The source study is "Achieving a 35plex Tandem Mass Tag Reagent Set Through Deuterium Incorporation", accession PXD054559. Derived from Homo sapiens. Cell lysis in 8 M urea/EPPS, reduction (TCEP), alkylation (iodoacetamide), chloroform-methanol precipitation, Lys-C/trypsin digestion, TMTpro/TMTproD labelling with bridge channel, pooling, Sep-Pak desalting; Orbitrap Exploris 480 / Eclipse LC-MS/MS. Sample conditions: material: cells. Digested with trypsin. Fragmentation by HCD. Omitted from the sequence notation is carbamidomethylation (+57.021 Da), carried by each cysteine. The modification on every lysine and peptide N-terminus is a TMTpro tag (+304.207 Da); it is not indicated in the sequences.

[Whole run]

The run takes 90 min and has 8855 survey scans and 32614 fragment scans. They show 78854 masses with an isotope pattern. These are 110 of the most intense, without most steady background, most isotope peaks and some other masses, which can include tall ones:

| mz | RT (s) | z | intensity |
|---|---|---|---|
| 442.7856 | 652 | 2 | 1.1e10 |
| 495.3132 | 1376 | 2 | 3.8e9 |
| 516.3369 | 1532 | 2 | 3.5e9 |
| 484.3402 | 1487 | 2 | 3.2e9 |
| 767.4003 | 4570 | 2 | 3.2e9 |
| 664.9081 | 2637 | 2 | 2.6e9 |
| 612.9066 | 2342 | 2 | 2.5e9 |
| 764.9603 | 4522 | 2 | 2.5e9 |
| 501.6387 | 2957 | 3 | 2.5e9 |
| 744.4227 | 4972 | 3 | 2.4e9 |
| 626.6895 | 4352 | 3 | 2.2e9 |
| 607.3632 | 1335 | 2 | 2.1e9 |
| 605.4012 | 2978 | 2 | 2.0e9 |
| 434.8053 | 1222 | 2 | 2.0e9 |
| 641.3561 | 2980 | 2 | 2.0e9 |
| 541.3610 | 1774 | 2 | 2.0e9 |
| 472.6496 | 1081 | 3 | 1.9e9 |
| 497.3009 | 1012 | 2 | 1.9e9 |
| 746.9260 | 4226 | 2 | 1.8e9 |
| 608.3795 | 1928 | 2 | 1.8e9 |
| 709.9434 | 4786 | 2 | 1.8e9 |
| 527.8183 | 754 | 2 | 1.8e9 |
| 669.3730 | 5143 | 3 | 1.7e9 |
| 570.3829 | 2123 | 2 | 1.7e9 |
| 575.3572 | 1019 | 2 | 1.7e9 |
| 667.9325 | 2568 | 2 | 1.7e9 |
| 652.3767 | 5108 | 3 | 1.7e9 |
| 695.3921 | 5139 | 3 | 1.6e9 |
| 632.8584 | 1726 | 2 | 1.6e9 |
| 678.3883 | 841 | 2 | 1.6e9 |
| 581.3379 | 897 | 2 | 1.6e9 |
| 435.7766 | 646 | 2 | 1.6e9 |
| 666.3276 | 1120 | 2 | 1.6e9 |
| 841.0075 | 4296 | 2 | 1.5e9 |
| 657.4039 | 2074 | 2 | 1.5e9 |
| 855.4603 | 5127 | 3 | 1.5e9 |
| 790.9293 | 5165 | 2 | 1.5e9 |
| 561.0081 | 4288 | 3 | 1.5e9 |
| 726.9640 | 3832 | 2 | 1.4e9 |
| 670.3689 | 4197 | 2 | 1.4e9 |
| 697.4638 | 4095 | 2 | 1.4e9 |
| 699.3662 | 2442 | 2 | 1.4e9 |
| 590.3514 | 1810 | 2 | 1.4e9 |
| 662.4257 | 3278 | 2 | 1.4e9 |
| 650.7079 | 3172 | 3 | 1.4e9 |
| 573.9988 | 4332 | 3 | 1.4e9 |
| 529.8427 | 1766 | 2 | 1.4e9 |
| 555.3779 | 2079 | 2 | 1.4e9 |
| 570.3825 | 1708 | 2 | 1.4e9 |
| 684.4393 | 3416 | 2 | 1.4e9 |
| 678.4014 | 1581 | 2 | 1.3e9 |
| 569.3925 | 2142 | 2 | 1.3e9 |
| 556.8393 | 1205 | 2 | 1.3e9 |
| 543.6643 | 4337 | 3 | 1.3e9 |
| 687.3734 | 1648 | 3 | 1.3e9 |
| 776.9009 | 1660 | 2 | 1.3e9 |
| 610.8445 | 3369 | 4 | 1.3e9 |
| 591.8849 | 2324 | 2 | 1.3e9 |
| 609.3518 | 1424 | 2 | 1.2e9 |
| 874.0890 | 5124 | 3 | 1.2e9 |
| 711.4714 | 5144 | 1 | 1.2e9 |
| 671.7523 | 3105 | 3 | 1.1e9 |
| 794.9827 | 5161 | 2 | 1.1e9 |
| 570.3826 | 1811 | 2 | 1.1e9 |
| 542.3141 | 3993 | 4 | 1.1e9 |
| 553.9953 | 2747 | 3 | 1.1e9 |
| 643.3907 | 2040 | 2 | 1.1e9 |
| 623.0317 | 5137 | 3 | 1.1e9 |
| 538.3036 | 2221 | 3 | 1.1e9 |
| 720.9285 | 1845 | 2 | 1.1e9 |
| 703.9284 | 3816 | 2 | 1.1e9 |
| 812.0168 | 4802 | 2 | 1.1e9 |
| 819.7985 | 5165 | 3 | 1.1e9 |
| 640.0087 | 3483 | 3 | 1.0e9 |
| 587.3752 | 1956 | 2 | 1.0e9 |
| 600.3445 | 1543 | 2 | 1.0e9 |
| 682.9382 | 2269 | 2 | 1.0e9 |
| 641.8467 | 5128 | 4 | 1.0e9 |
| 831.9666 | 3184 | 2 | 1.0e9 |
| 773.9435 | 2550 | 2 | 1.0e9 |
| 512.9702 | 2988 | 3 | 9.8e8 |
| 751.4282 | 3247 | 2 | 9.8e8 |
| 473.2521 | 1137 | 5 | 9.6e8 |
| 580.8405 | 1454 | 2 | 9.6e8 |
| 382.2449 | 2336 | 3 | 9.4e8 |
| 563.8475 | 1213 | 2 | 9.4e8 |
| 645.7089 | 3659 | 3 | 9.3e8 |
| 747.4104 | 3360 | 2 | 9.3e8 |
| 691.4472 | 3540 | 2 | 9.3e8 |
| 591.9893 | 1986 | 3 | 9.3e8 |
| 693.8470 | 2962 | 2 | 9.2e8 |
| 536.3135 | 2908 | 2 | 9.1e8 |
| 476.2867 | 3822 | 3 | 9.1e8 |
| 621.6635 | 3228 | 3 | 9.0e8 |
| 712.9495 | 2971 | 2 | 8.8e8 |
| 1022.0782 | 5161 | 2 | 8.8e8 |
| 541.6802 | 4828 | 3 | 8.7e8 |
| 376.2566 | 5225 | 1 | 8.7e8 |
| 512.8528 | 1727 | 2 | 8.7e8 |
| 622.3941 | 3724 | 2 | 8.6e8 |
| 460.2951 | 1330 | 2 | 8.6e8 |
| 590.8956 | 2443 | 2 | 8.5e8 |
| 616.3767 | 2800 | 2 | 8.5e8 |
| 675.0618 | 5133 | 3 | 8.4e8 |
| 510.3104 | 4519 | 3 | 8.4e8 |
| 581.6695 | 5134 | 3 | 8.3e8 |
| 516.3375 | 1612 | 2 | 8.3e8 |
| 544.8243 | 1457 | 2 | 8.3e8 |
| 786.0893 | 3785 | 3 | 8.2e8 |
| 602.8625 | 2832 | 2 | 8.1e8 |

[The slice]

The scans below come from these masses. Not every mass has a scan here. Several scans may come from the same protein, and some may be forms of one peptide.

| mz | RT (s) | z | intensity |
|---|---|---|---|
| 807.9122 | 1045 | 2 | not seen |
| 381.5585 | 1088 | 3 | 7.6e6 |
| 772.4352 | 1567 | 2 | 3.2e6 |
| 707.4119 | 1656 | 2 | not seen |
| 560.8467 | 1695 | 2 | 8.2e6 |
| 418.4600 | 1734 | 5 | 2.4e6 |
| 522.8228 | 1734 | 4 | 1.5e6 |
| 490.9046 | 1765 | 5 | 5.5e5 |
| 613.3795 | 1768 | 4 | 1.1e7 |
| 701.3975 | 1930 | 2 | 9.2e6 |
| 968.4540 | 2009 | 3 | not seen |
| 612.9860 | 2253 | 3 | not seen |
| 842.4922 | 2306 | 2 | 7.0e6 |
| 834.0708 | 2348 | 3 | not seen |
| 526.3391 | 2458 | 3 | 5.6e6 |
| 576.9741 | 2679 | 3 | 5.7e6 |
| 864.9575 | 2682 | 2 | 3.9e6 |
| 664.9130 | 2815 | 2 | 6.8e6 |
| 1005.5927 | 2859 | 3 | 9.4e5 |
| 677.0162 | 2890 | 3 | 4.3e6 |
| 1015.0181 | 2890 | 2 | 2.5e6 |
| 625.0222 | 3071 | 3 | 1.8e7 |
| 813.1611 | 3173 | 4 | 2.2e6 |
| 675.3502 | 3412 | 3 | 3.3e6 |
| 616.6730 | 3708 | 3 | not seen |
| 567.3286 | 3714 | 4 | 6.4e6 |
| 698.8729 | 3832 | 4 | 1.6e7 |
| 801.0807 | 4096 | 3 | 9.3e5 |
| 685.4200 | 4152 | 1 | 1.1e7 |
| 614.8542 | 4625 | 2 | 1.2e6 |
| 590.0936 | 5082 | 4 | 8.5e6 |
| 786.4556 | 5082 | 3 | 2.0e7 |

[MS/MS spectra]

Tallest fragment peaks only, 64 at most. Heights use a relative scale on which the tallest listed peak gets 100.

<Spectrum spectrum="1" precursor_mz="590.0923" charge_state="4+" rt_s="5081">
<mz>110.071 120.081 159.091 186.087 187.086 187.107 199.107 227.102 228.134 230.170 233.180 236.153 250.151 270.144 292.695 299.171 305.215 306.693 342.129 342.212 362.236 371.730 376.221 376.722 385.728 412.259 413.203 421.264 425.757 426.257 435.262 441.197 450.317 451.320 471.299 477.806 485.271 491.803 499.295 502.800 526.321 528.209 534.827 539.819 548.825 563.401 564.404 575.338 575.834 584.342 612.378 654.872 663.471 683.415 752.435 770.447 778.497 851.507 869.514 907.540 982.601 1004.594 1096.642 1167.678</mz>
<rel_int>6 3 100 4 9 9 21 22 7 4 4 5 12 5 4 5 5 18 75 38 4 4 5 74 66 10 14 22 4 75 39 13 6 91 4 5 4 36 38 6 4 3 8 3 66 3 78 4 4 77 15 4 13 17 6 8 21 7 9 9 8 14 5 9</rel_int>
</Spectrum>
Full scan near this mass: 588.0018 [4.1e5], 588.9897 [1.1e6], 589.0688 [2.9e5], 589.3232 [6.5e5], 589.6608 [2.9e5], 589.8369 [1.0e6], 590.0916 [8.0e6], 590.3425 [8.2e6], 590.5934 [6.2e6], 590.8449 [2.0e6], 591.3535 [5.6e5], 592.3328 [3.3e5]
Rank 1: GHIASVLNAWPEDVIK (99%)
Peak assignments: 451.320: y1, 564.404: y2, 663.471: y3, 778.497: y4, 907.540: y5, 1004.594: y6, 502.800: y6^2, 362.236: b1, 499.295: b2, 250.151: b2^2, 612.378: b3, 306.693: b3^2, 683.415: b4, 342.212: b4^2, 770.447: b5, 385.728: b5^2, 869.514: b6, 435.262: b6^2, 982.601: b7, 491.803: b7^2, 1096.642: b8, 548.825: b8^2, 1167.678: b9, 584.342: b9^2, 752.435: b5-18, 376.722: b5-18^2, 851.507: b6-18, 426.257: b6-18^2, 539.819: b8-18^2, 575.338: b9-18^2, 575.834: b9-17^2, 471.299: a2, 186.087: internal NA, 187.107: internal SV, 199.107: internal PE-28, 227.102: internal PE, 228.134: internal LN, 299.171: internal LNA, 342.129: internal PED, 441.197: internal PEDV, 528.209: internal WPED, 110.071: Imm-H, 159.091: Imm-W, 305.215: tag ion

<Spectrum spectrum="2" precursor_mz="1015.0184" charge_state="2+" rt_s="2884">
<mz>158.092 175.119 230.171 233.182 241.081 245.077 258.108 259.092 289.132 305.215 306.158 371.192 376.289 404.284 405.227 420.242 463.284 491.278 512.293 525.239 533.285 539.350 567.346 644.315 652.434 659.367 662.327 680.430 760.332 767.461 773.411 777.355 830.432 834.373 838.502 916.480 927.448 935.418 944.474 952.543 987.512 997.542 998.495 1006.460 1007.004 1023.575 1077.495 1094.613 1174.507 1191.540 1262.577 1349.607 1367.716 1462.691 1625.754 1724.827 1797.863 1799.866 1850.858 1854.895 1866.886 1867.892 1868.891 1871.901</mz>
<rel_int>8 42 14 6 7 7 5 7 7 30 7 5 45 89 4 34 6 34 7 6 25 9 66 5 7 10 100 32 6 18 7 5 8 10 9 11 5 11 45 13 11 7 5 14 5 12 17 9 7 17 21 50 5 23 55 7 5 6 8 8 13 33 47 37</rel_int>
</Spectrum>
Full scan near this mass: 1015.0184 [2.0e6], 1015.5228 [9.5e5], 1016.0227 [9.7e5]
Rank 1: VYISANAATGDEQVMR (99%)
Peak assignments: 175.119: y1, 306.158: y2, 405.227: y3, 533.285: y4, 662.327: y5, 777.355: y6, 834.373: y7, 935.418: y8, 1006.460: y9, 1077.495: y10, 1191.540: y11, 1262.577: y12, 1349.607: y13, 1462.691: y14, 1625.754: y15, 404.284: b1, 567.346: b2, 680.430: b3, 767.461: b4, 838.502: b5, 952.543: b6, 1023.575: b7, 1094.613: b8, 1367.716: b11, 158.092: y1-17, 289.132: y2-17, 644.315: y5-18, 760.332: y6-17, 1174.507: y11-17, 376.289: a1, 539.350: a2, 652.434: a3, 245.077: internal DE, 258.108: internal EQ, 305.215: tag ion

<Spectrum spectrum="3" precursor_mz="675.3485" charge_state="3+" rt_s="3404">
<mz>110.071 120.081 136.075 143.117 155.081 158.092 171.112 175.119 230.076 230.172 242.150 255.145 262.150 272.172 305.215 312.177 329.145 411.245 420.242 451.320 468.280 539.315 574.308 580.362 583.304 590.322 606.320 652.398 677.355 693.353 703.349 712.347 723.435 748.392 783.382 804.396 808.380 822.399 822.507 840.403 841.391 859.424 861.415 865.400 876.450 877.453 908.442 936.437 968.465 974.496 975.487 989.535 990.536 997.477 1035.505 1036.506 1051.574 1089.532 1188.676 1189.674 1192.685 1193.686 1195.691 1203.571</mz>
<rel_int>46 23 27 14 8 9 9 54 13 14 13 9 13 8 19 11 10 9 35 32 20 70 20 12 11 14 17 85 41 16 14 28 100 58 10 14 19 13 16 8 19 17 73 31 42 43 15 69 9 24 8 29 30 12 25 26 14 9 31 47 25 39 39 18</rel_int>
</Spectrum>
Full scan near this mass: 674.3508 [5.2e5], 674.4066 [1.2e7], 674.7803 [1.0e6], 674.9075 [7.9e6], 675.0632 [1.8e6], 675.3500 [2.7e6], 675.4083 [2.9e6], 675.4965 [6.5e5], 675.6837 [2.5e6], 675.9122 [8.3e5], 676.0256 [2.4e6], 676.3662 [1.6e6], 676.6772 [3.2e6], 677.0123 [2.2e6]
Rank 1: DWSN[+0.9840]GAVLQASSQLSR (99%)
Peak assignments: 175.119: y1, 262.150: y2, 590.322: y5, 677.355: y6, 748.392: y7, 876.450: y8, 989.535: y9, 420.242: b1, 606.320: b2, 693.353: b3, 808.380: b4, 865.400: b5, 936.437: b6, 1035.505: b7, 158.092: y1-17, 859.424: y8-17, 908.442: a6, 305.215: tag ion, 877.453: y8 isotope, 990.536: y9 isotope, 1036.506: b7 isotope

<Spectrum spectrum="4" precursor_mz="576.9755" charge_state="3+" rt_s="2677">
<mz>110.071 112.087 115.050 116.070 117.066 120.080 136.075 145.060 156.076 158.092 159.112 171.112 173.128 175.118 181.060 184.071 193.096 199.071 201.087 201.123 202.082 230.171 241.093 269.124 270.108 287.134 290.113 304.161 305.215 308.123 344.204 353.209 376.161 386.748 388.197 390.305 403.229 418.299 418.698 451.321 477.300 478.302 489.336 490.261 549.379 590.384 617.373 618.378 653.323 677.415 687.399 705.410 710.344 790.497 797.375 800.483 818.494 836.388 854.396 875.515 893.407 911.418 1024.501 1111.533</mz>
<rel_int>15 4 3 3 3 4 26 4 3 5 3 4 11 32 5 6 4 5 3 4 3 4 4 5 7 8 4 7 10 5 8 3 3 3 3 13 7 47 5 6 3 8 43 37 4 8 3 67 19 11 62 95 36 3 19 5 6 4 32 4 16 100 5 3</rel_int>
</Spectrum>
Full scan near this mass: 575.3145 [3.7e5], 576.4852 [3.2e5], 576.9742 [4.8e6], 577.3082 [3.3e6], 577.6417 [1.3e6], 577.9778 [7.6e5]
Rank 1: IAESLGGSGYSVER (99%)
Peak assignments: 175.118: y1, 304.161: y2, 403.229: y3, 490.261: y4, 653.323: y5, 710.344: y6, 797.375: y7, 854.396: y8, 911.418: y9, 1024.501: y10, 1111.533: y11, 418.299: b1, 489.336: b2, 618.378: b3, 705.410: b4, 818.494: b5, 875.515: b6, 158.092: y1-17, 287.134: y2-17, 836.388: y8-18, 418.698: y8-18^2, 893.407: y9-18, 687.399: b4-18, 800.483: b5-18, 390.305: a1, 590.384: a3, 677.415: a4, 790.497: a5, 115.050: internal GG, 117.066: internal GS-28, 145.060: internal GS, 171.112: internal LG, 173.128: internal SL-28, 184.071: internal GGS-18, 201.087: internal AE, 201.123: internal SL, 202.082: internal GGS, 290.113: internal SGY-18, 308.123: internal SGY, 112.087: Imm-R-17, 136.075: Imm-Y, 305.215: tag ion

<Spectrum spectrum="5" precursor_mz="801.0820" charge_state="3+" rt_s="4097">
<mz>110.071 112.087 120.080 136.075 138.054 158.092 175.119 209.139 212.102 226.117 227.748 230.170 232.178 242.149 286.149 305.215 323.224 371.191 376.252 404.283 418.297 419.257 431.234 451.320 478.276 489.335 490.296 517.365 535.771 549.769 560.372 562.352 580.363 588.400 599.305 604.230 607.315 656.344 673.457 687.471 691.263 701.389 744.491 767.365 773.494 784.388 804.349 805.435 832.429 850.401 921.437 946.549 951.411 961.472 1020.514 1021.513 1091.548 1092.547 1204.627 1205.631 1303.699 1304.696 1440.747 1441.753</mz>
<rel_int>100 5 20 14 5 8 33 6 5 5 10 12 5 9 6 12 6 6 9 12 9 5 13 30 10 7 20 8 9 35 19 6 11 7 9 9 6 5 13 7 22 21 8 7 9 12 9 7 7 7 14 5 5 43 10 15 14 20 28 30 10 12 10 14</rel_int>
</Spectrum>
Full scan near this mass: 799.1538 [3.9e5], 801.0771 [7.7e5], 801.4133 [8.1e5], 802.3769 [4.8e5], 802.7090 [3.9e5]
Rank 1: NAPNMEHVLAVANEEGFVR (99%)
Peak assignments: 175.119: y1, 478.276: y4, 607.315: y5, 850.401: y7, 921.437: y8, 1020.514: y9, 1091.548: y10, 1204.627: y11, 1303.699: y12, 1440.747: y13, 419.257: b1, 490.296: b2, 701.389: b4, 832.429: b5, 961.472: b6, 549.769: b7^2, 599.305: b8^2, 158.092: y1-17, 212.102: internal PN, 242.149: internal AVA, 110.071: Imm-H, 112.087: Imm-R-17, 120.080: Imm-F, 305.215: tag ion, 1205.631: y11 isotope, 1304.696: y12 isotope, 1441.753: y13 isotope

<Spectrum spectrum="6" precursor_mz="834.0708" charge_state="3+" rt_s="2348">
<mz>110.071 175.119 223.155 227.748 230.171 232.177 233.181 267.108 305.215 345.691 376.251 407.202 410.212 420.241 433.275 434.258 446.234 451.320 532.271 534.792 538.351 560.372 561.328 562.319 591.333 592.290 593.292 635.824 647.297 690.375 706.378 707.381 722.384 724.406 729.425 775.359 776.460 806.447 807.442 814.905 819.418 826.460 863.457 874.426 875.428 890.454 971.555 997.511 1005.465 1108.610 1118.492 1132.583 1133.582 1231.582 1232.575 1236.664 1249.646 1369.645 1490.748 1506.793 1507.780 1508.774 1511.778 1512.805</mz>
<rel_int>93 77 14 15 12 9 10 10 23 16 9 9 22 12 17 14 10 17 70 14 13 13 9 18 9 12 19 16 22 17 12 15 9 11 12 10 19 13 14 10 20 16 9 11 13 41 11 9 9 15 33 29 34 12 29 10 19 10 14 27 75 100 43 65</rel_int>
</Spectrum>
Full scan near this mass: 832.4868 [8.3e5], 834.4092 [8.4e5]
Rank 1: EQQEAIEHIDEVQN[+0.9840]EIDR (99%)
Peak assignments: 175.119: y1, 532.271: y4, 647.297: y5, 775.359: y6, 874.426: y7, 1118.492: y9, 1231.582: y10, 434.258: b1, 562.319: b2, 690.375: b3, 819.418: b4, 890.454: b5, 1132.583: b7, 110.071: Imm-H, 305.215: tag ion, 1133.582: b7 isotope

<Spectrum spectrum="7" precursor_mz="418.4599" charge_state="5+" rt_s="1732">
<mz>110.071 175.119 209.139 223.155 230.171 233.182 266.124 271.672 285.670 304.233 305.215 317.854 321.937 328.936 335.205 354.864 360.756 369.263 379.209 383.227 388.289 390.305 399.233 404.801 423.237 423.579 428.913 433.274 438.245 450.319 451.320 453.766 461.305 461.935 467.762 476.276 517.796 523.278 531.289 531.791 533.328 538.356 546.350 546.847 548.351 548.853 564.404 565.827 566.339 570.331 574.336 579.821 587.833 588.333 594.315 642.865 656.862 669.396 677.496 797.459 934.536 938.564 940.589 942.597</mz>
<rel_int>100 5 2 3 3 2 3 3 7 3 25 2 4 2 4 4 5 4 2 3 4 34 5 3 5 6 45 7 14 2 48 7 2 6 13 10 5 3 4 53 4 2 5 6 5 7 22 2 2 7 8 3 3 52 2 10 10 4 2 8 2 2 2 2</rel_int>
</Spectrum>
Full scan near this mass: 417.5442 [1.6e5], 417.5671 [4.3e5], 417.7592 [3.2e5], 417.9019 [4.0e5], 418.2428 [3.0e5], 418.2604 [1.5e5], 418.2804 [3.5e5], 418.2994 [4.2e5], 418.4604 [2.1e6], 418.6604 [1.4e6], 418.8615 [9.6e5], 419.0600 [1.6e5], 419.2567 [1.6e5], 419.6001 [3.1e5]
Rank 1: QHVQHQLHVILK (99%)
Peak assignments: 451.320: y1, 564.404: y2, 677.496: y3, 305.215: y5^3, 433.274: b1, 570.331: b2, 285.670: b2^2, 669.396: b3, 335.205: b3^2, 797.459: b4, 399.233: b4^2, 467.762: b5^2, 531.791: b6^2, 354.864: b6^3, 588.333: b7^2, 656.862: b8^2, 438.245: b8^3, 523.278: b6-17^2, 579.821: b7-17^2, 266.124: internal QH, 379.209: internal HQL, 110.071: Imm-H

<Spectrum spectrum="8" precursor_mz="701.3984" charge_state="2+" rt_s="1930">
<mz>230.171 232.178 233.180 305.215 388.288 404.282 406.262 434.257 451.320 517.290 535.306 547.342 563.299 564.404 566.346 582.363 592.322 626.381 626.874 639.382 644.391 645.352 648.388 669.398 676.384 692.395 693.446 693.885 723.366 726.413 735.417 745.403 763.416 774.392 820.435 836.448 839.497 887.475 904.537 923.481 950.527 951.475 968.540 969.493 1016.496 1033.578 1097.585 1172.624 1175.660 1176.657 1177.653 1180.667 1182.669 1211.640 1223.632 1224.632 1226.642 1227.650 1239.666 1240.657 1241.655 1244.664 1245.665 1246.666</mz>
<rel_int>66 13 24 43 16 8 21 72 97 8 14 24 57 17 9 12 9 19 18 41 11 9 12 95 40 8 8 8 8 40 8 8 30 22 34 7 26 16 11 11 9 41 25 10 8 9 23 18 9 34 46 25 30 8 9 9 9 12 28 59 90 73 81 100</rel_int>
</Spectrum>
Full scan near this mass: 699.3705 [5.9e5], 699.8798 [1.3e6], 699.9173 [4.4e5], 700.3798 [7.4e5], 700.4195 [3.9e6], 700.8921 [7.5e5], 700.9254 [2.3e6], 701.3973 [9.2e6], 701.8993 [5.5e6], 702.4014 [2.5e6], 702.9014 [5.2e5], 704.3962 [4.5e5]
Rank 1: EELSGMK (99%)
Peak assignments: 451.320: y1, 582.363: y2, 639.382: y3, 726.413: y4, 839.497: y5, 968.540: y6, 434.257: b1, 563.299: b2, 676.384: b3, 763.416: b4, 820.435: b5, 951.475: b6, 950.527: y6-18, 745.403: b4-18, 406.262: a1, 535.306: a2, 648.388: a3, 735.417: a4, 923.481: a6, 692.395: prec-18^2, 305.215: tag ion

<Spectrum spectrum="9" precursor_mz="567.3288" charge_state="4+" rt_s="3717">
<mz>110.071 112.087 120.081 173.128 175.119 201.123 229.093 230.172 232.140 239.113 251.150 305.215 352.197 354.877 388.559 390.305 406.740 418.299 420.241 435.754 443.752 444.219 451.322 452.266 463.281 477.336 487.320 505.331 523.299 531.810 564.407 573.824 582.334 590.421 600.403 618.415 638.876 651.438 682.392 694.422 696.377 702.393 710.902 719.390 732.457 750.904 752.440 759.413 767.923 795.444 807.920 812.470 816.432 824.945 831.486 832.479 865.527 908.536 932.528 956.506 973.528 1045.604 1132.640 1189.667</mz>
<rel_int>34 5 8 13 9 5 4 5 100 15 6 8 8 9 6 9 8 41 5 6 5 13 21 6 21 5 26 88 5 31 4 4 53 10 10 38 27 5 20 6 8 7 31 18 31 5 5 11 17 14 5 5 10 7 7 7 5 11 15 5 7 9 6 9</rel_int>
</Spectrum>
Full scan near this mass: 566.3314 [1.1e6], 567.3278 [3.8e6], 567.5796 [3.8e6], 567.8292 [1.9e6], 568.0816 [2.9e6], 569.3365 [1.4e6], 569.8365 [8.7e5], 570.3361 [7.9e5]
Rank 1: LSLNNGSITHLVIRPN[+0.9840]GR (99%)
Peak assignments: 175.119: y1, 232.140: y2, 444.219: y4, 812.470: y7, 406.740: y7^2, 463.281: y8^2, 531.810: y9^2, 354.877: y9^3, 582.334: y10^2, 388.559: y10^3, 638.876: y11^2, 682.392: y12^2, 710.902: y13^2, 767.923: y14^2, 824.945: y15^2, 418.299: b1, 505.331: b2, 618.415: b3, 732.457: b4, 696.377: y6-17, 795.444: y7-17, 908.536: y8-17, 523.299: y9-17^2, 573.824: y10-17^2, 702.393: y13-17^2, 759.413: y14-17^2, 816.432: y15-17^2, 487.320: b2-18, 600.403: b3-18, 973.528: b7-17, 390.305: a1, 477.336: a2, 590.421: a3, 173.128: internal SL-28, 201.123: internal SL, 229.093: internal NN, 239.113: internal TH, 251.150: internal HL, 352.197: internal ITH, 110.071: Imm-H, 112.087: Imm-R-17, 305.215: tag ion

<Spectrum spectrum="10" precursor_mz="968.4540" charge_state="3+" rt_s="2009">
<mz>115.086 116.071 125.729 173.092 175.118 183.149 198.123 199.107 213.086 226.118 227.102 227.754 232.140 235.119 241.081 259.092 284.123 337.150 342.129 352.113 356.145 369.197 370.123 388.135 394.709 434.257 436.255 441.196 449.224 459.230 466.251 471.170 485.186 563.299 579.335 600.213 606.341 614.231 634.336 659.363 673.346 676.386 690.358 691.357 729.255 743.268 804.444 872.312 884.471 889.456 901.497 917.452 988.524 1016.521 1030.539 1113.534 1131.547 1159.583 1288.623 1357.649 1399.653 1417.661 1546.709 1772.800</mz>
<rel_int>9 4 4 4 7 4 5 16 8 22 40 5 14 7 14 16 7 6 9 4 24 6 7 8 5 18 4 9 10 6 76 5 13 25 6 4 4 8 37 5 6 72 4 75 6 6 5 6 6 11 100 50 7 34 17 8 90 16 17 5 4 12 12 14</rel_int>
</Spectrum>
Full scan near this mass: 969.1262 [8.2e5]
Rank 1: EEAGPEVDPEEEEEEPQPLPHGR (99%)
Peak assignments: 175.118: y1, 232.140: y2, 369.197: y3, 466.251: y4, 579.335: y5, 676.386: y6, 804.444: y7, 901.497: y8, 1030.539: y9, 1159.583: y10, 1288.623: y11, 1417.661: y12, 1546.709: y13, 1772.800: y15, 434.257: b1, 563.299: b2, 634.336: b3, 691.357: b4, 917.452: b6, 1016.521: b7, 1131.547: b8, 1357.649: b10, 449.224: y4-17, 659.363: y6-17, 884.471: y8-17, 1399.653: y12-18, 673.346: b4-18, 1113.534: b8-18, 606.341: a3, 889.456: a6, 988.524: a7, 198.123: internal PQ-28, 199.107: internal PE-28, 213.086: internal DP, 226.118: internal PQ, 227.102: internal PE, 235.119: internal PH, 241.081: internal EE-18, 259.092: internal EE, 284.123: internal GPE, 342.129: internal DPE, 356.145: internal PEE, 370.123: internal EEE-18, 388.135: internal EEE, 436.255: internal PQPL, 441.196: internal PEVD, 471.170: internal DPEE, 485.186: internal PEEE, 614.231: internal PEEEE, 743.268: internal PEEEEE

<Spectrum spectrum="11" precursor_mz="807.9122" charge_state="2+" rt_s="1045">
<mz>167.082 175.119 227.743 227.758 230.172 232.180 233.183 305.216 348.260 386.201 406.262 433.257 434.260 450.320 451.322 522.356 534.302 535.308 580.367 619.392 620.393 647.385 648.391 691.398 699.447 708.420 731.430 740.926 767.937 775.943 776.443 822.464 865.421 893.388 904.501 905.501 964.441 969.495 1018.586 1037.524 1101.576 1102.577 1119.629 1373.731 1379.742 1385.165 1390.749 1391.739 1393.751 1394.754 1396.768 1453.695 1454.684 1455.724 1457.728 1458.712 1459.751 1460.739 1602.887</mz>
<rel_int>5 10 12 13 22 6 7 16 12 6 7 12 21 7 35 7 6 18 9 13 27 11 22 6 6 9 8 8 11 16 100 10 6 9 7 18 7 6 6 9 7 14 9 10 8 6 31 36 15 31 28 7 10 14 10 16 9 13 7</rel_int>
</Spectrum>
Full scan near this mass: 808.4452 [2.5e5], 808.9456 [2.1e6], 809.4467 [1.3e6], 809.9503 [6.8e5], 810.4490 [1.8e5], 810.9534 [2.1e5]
Rank 1: none found

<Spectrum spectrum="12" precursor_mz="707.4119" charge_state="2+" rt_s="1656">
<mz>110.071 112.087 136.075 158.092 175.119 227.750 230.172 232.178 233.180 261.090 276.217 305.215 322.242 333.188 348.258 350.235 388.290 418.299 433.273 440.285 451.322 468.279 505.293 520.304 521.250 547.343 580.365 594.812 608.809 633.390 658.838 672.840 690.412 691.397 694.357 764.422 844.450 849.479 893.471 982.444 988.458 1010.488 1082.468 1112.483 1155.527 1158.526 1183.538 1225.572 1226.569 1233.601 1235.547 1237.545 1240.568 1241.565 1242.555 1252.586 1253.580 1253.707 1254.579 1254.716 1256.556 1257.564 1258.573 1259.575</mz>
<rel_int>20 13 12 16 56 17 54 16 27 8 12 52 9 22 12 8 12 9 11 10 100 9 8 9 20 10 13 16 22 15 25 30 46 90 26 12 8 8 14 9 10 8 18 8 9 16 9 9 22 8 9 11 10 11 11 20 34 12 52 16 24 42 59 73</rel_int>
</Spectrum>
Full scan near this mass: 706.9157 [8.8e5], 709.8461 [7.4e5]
Rank 1: unassigned

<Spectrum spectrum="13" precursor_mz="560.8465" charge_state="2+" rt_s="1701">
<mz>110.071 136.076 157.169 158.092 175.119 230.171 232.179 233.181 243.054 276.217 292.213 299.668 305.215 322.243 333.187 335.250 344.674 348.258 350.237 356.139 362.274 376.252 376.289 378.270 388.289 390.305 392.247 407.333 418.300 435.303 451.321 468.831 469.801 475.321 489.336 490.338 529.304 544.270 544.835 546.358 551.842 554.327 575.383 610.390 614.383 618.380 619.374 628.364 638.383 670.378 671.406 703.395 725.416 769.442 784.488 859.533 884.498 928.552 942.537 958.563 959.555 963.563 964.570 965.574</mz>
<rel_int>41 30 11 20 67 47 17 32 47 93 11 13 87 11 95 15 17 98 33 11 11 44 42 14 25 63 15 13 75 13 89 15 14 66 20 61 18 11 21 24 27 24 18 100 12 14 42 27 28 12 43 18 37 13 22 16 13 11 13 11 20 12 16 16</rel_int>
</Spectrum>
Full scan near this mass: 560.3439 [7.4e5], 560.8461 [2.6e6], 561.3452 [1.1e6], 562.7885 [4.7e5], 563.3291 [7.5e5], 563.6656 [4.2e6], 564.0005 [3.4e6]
Rank 1: no confident match

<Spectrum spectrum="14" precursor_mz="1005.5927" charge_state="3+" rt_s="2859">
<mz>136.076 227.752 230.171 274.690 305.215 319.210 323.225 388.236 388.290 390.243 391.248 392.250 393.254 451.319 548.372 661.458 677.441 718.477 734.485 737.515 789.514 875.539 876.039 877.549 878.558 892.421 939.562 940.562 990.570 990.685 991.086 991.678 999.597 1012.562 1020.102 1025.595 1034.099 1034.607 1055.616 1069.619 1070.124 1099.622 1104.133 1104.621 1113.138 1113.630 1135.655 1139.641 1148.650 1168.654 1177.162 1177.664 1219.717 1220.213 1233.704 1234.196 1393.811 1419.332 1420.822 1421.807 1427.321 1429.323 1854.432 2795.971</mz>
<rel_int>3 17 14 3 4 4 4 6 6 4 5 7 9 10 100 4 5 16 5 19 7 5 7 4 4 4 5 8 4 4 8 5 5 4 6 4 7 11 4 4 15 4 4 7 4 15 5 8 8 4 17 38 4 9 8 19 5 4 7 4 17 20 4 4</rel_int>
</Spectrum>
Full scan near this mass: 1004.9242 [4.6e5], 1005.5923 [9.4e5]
Rank 1: KPRPPPALGPEETSASAGLPK with an M+2 precursor (90%)
Peak assignments: 451.319: y1, 548.372: y2, 274.690: y2^2, 661.458: y3, 718.477: y4, 789.514: y5, 1034.607: y8, 1135.655: y9, 737.515: b1, 939.562: b12^2, 1139.641: b17-17^2, 305.215: tag ion

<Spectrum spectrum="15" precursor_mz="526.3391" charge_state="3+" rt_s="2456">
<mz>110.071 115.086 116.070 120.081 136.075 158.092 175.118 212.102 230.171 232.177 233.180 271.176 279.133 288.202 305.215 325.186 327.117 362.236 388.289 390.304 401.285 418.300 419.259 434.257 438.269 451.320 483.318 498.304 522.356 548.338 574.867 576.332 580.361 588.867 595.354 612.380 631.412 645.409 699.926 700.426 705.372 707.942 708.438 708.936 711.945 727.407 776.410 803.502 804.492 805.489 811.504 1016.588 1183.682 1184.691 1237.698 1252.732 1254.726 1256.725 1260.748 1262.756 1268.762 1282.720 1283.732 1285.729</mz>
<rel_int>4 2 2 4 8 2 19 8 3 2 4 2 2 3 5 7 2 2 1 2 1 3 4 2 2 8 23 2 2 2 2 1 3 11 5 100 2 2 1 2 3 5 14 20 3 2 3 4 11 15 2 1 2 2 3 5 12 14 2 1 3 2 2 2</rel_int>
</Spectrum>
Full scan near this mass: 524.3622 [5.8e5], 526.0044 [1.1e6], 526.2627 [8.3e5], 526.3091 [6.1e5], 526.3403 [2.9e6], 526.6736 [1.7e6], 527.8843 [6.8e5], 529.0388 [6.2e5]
Rank 1: LKDPNIIR (99%)
Peak assignments: 175.118: y1, 288.202: y2, 401.285: y3, 612.380: y5, 727.407: y6, 580.361: y7^2, 418.300: b1, 483.318: b3^2, 588.867: b5^2, 645.409: b6^2, 158.092: y1-17, 271.176: y2-17, 498.304: y4-17, 595.354: y5-17, 390.304: a1, 212.102: internal PN, 325.186: internal PNI, 438.269: internal PNII, 548.338: internal KD, 305.215: tag ion

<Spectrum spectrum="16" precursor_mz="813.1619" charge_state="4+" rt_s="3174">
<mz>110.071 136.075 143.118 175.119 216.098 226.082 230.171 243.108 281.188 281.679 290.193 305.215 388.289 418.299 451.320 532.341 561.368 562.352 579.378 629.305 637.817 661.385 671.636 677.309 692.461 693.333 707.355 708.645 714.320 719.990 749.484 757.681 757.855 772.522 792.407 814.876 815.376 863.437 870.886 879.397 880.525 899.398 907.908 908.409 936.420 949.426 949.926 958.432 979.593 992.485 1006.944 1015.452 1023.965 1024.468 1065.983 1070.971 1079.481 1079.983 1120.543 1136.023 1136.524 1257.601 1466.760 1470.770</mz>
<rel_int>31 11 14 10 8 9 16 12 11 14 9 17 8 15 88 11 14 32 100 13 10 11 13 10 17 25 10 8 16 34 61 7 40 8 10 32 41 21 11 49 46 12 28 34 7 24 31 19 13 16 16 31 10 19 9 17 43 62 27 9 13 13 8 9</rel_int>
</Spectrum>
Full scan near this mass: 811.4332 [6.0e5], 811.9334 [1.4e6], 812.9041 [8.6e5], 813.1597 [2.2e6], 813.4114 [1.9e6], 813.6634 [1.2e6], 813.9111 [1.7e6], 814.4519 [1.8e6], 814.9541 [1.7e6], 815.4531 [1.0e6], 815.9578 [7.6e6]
Rank 1: LNESDEQHQENEGTNQLVMGIQK (99%)
Peak assignments: 451.320: y1, 579.378: y2, 290.193: y2^2, 692.461: y3, 749.484: y4, 880.525: y5, 979.593: y6, 418.299: b1, 532.341: b2, 661.385: b3, 863.437: b5, 992.485: b6, 1120.543: b7, 1257.601: b8, 629.305: b8^2, 693.333: b9^2, 757.855: b10^2, 814.876: b11^2, 879.397: b12^2, 907.908: b13^2, 958.432: b14^2, 1015.452: b15^2, 1079.481: b16^2, 1136.023: b17^2, 561.368: y2-18, 562.352: y2-17, 281.679: y2-17^2, 870.886: b12-17^2, 899.398: b13-17^2, 949.426: b14-18^2, 949.926: b14-17^2, 1006.944: b15-17^2, 1070.971: b16-17^2, 216.098: internal TN, 243.108: internal NQ, 110.071: Imm-H, 305.215: tag ion, 815.376: b11^2 isotope, 908.409: b13^2 isotope, 1079.983: b16^2 isotope, 1136.524: b17^2 isotope

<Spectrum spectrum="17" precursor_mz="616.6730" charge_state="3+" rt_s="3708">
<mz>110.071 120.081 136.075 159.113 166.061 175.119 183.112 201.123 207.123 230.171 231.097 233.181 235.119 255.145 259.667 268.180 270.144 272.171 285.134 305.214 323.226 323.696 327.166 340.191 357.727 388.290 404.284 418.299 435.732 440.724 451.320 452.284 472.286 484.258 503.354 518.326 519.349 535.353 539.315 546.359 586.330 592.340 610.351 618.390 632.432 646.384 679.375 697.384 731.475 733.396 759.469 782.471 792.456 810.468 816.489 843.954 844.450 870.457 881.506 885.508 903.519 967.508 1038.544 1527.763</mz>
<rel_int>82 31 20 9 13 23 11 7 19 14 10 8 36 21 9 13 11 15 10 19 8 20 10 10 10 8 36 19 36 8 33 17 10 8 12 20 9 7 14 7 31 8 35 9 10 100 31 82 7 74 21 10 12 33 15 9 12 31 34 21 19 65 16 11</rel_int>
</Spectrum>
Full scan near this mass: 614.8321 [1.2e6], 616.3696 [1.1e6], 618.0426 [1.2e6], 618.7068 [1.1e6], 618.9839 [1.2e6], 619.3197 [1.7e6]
Rank 1: FSASLAPHFNSLPR (99%)
Peak assignments: 175.119: y1, 272.171: y2, 472.286: y4, 586.330: y5, 733.396: y6, 870.457: y7, 435.732: y7^2, 967.508: y8, 484.258: y8^2, 1038.544: y9, 452.284: b1, 539.315: b2, 610.351: b3, 697.384: b4, 810.468: b5, 881.506: b6, 255.145: y2-17, 592.340: b3-18, 679.375: b4-18, 792.456: b5-18, 782.471: a5, 183.112: internal SL-18, 201.123: internal SL, 207.123: internal PH-28, 235.119: internal PH, 285.134: internal HF, 110.071: Imm-H, 120.081: Imm-F, 305.214: tag ion

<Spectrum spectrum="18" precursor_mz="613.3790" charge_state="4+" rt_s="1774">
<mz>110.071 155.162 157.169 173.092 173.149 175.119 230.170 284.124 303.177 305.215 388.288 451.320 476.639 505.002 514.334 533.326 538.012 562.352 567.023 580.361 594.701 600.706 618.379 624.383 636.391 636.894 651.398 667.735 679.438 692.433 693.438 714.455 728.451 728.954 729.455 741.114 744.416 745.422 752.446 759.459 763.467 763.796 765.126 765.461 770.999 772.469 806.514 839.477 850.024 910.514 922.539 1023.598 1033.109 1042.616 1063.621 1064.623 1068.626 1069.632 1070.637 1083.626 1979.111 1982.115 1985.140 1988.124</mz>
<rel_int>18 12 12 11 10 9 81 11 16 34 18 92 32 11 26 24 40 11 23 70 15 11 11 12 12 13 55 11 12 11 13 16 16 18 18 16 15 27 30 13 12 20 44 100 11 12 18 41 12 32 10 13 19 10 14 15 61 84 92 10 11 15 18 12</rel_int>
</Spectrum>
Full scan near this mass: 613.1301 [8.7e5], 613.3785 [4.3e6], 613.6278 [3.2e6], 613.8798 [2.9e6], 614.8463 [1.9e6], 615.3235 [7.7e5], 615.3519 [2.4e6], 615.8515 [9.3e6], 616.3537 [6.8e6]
Rank 1: KKEELASTAEK (99%)
Peak assignments: 451.320: y1, 580.361: y2, 651.398: y3, 752.446: y4, 839.477: y5, 910.514: y6, 1023.598: y7, 714.455: b4^2, 476.639: b4^3, 770.999: b5^2, 514.334: b5^3, 806.514: b6^2, 538.012: b6^3, 850.024: b7^2, 567.023: b7^3, 600.706: b8^3, 624.383: b9^3, 562.352: y2-18, 305.215: tag ion

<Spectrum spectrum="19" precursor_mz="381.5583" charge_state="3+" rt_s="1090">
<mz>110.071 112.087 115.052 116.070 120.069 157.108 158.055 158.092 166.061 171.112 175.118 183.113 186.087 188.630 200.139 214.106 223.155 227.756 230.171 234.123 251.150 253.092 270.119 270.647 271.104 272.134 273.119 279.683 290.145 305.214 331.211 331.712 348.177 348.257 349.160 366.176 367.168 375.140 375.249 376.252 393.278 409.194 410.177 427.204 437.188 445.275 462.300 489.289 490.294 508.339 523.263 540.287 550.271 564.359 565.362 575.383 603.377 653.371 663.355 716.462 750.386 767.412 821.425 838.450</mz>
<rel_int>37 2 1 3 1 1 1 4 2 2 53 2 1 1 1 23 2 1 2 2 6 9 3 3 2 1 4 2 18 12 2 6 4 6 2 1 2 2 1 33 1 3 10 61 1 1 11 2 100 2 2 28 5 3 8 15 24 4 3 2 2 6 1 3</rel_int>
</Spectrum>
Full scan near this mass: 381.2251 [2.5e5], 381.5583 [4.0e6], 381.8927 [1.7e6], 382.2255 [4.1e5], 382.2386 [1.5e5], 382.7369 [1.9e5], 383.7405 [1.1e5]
Rank 1: ANLLHDR (99%)
Peak assignments: 175.118: y1, 290.145: y2, 427.204: y3, 214.106: y3^2, 540.287: y4, 270.647: y4^2, 653.371: y5, 767.412: y6, 376.252: b1, 490.294: b2, 603.377: b3, 716.462: b4, 157.108: y1-18, 158.092: y1-17, 272.134: y2-18, 273.119: y2-17, 409.194: y3-18, 410.177: y3-17, 523.263: y4-17, 750.386: y6-17, 348.257: a1, 462.300: a2, 575.383: a3, 223.155: internal LH-28, 251.150: internal LH, 253.092: internal HD, 366.176: internal LHD, 110.071: Imm-H, 112.087: Imm-R-17, 305.214: tag ion

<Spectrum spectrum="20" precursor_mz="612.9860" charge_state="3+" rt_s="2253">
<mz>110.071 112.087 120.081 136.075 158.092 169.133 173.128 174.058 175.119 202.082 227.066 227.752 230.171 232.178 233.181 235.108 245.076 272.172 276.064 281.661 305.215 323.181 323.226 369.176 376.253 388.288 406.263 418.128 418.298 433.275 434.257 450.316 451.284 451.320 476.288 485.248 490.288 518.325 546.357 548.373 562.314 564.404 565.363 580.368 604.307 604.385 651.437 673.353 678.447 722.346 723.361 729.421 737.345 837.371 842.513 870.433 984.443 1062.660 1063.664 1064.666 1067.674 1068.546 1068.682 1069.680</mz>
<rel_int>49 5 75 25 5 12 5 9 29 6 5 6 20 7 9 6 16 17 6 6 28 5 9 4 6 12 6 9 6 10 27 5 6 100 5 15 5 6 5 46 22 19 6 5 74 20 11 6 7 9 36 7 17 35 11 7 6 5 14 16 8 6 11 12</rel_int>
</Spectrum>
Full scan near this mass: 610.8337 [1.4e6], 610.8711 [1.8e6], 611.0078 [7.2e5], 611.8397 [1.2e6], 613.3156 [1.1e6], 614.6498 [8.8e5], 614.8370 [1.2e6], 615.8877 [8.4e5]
Rank 1: EQCDFSNSLK with an M+1 precursor (98%)
Peak assignments: 451.320: y1, 564.404: y2, 651.437: y3, 434.257: b1, 562.314: b2, 722.346: b3, 837.371: b4, 984.443: b5, 406.263: a1, 120.081: Imm-F, 305.215: tag ion

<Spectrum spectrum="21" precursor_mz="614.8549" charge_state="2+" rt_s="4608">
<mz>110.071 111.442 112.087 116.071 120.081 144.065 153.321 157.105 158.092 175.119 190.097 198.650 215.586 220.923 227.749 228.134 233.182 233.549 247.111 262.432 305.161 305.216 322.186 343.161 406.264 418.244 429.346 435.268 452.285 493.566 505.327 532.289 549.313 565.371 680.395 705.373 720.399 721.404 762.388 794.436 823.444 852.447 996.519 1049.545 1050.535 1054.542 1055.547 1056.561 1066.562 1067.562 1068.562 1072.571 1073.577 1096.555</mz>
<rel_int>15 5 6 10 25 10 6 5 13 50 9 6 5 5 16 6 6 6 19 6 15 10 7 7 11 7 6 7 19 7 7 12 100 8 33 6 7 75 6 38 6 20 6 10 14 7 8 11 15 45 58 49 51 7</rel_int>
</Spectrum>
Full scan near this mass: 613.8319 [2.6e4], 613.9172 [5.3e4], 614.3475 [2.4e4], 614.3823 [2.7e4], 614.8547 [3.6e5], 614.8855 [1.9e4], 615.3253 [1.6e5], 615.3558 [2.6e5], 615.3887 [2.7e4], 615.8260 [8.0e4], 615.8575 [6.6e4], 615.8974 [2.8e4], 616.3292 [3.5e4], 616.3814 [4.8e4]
Rank 1: not identified

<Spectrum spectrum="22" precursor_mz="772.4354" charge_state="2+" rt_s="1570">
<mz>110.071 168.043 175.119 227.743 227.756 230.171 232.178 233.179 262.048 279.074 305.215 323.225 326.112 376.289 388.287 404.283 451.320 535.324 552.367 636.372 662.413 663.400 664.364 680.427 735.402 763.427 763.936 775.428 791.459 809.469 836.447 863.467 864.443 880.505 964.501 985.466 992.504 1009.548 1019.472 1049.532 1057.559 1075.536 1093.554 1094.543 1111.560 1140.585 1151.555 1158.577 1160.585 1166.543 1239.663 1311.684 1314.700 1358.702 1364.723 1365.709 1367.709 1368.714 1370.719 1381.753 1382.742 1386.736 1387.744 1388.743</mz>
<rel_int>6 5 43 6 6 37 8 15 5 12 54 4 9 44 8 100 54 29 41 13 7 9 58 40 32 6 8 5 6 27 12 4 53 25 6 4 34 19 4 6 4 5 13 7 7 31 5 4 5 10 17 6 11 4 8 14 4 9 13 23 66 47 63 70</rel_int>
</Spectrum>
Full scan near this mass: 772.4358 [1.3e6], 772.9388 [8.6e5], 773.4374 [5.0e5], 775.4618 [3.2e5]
Rank 1: VMEAEQTK (99%)
Peak assignments: 451.320: y1, 552.367: y2, 680.427: y3, 809.469: y4, 880.505: y5, 1009.548: y6, 1140.585: y7, 404.283: b1, 535.324: b2, 664.364: b3, 735.402: b4, 864.443: b5, 992.504: b6, 1093.554: b7, 662.413: y3-18, 663.400: y3-17, 791.459: y4-18, 1075.536: b7-18, 376.289: a1, 636.372: a3, 836.447: a5, 763.427: prec-18^2, 305.215: tag ion

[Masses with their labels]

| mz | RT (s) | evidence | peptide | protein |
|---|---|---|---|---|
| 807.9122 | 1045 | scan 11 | unknown | - |
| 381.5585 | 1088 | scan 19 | ANLLHDR | EFR3A |
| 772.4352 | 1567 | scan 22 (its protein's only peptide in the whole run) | VMEAEQTK | SH3BP5 (rests on one peptide) |
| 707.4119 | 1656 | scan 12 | unknown | - |
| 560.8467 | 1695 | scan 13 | unknown | - |
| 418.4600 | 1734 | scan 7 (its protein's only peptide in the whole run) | QHVQHQLHVILK | CEP55 (rests on one peptide) |
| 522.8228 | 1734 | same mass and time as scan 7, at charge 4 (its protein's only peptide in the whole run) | QHVQHQLHVILK | CEP55 (rests on one peptide) |
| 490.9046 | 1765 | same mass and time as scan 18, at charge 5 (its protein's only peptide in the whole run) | KKEELASTAEK | DNAJC12 (rests on one peptide) |
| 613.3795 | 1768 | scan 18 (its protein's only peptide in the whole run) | KKEELASTAEK | DNAJC12 (rests on one peptide) |
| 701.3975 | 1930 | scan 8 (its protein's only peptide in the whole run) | EELSGMK | SDCCAG8 (rests on one peptide) |
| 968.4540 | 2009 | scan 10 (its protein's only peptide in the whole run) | EEAGPEVDPEEEEEEPQPLPHGR | KDM4B (rests on one peptide) |
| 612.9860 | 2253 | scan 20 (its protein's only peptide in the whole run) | EQCDFSNSLK with an M+1 precursor | RB1CC1 (rests on one peptide) |
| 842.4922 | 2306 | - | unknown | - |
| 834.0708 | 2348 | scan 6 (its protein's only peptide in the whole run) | EQQEAIEHIDEVQN[+0.9840]EIDR | SET (or a close relative) (rests on one peptide) |
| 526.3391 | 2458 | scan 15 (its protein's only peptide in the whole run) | LKDPNIIR | DDR1 (rests on one peptide) |
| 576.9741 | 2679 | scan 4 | IAESLGGSGYSVER | EFR3A |
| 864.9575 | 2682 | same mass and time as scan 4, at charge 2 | IAESLGGSGYSVER | EFR3A |
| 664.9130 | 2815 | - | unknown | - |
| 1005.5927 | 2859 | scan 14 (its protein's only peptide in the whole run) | KPRPPPALGPEETSASAGLPK with an M+2 precursor | SET (rests on one peptide) |
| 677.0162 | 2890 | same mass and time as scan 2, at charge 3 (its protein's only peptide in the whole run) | VYISANAATGDEQVMR | TAB2 (rests on one peptide) |
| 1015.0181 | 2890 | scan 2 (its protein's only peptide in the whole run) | VYISANAATGDEQVMR | TAB2 (rests on one peptide) |
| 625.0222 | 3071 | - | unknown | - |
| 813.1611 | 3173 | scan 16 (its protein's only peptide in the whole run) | LNESDEQHQENEGTNQLVMGIQK | TAF7 (rests on one peptide) |
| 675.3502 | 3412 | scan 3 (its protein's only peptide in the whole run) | DWSN[+0.9840]GAVLQASSQLSR | GATAD2A (rests on one peptide) |
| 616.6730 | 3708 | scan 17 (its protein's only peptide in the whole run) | FSASLAPHFNSLPR | TXNDC15 (rests on one peptide) |
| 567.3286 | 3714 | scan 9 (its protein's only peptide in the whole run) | LSLNNGSITHLVIRPN[+0.9840]GR | PGAM5 (rests on one peptide) |
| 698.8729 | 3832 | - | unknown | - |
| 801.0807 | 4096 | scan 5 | NAPNMEHVLAVANEEGFVR | a variant or close relative of DTL |
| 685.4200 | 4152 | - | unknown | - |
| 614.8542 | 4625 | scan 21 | unknown | - |
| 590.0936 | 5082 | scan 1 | GHIASVLNAWPEDVIK | ME1 |
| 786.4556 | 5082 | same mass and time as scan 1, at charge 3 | GHIASVLNAWPEDVIK | ME1 |

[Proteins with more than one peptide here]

- Scans 4 and 19: 2 peptides of Protein EFR3 homolog A (EFR3A, Q14156). These scans cover residues 665-678 and 771-777 of its 821 residues.
- Scans 6 and 14: 2 peptides of Protein SET (SET, Q01105). These scans cover residues 15-35 and 40-57 of its 290 residues. 1 of the peptides could also come from a close relative.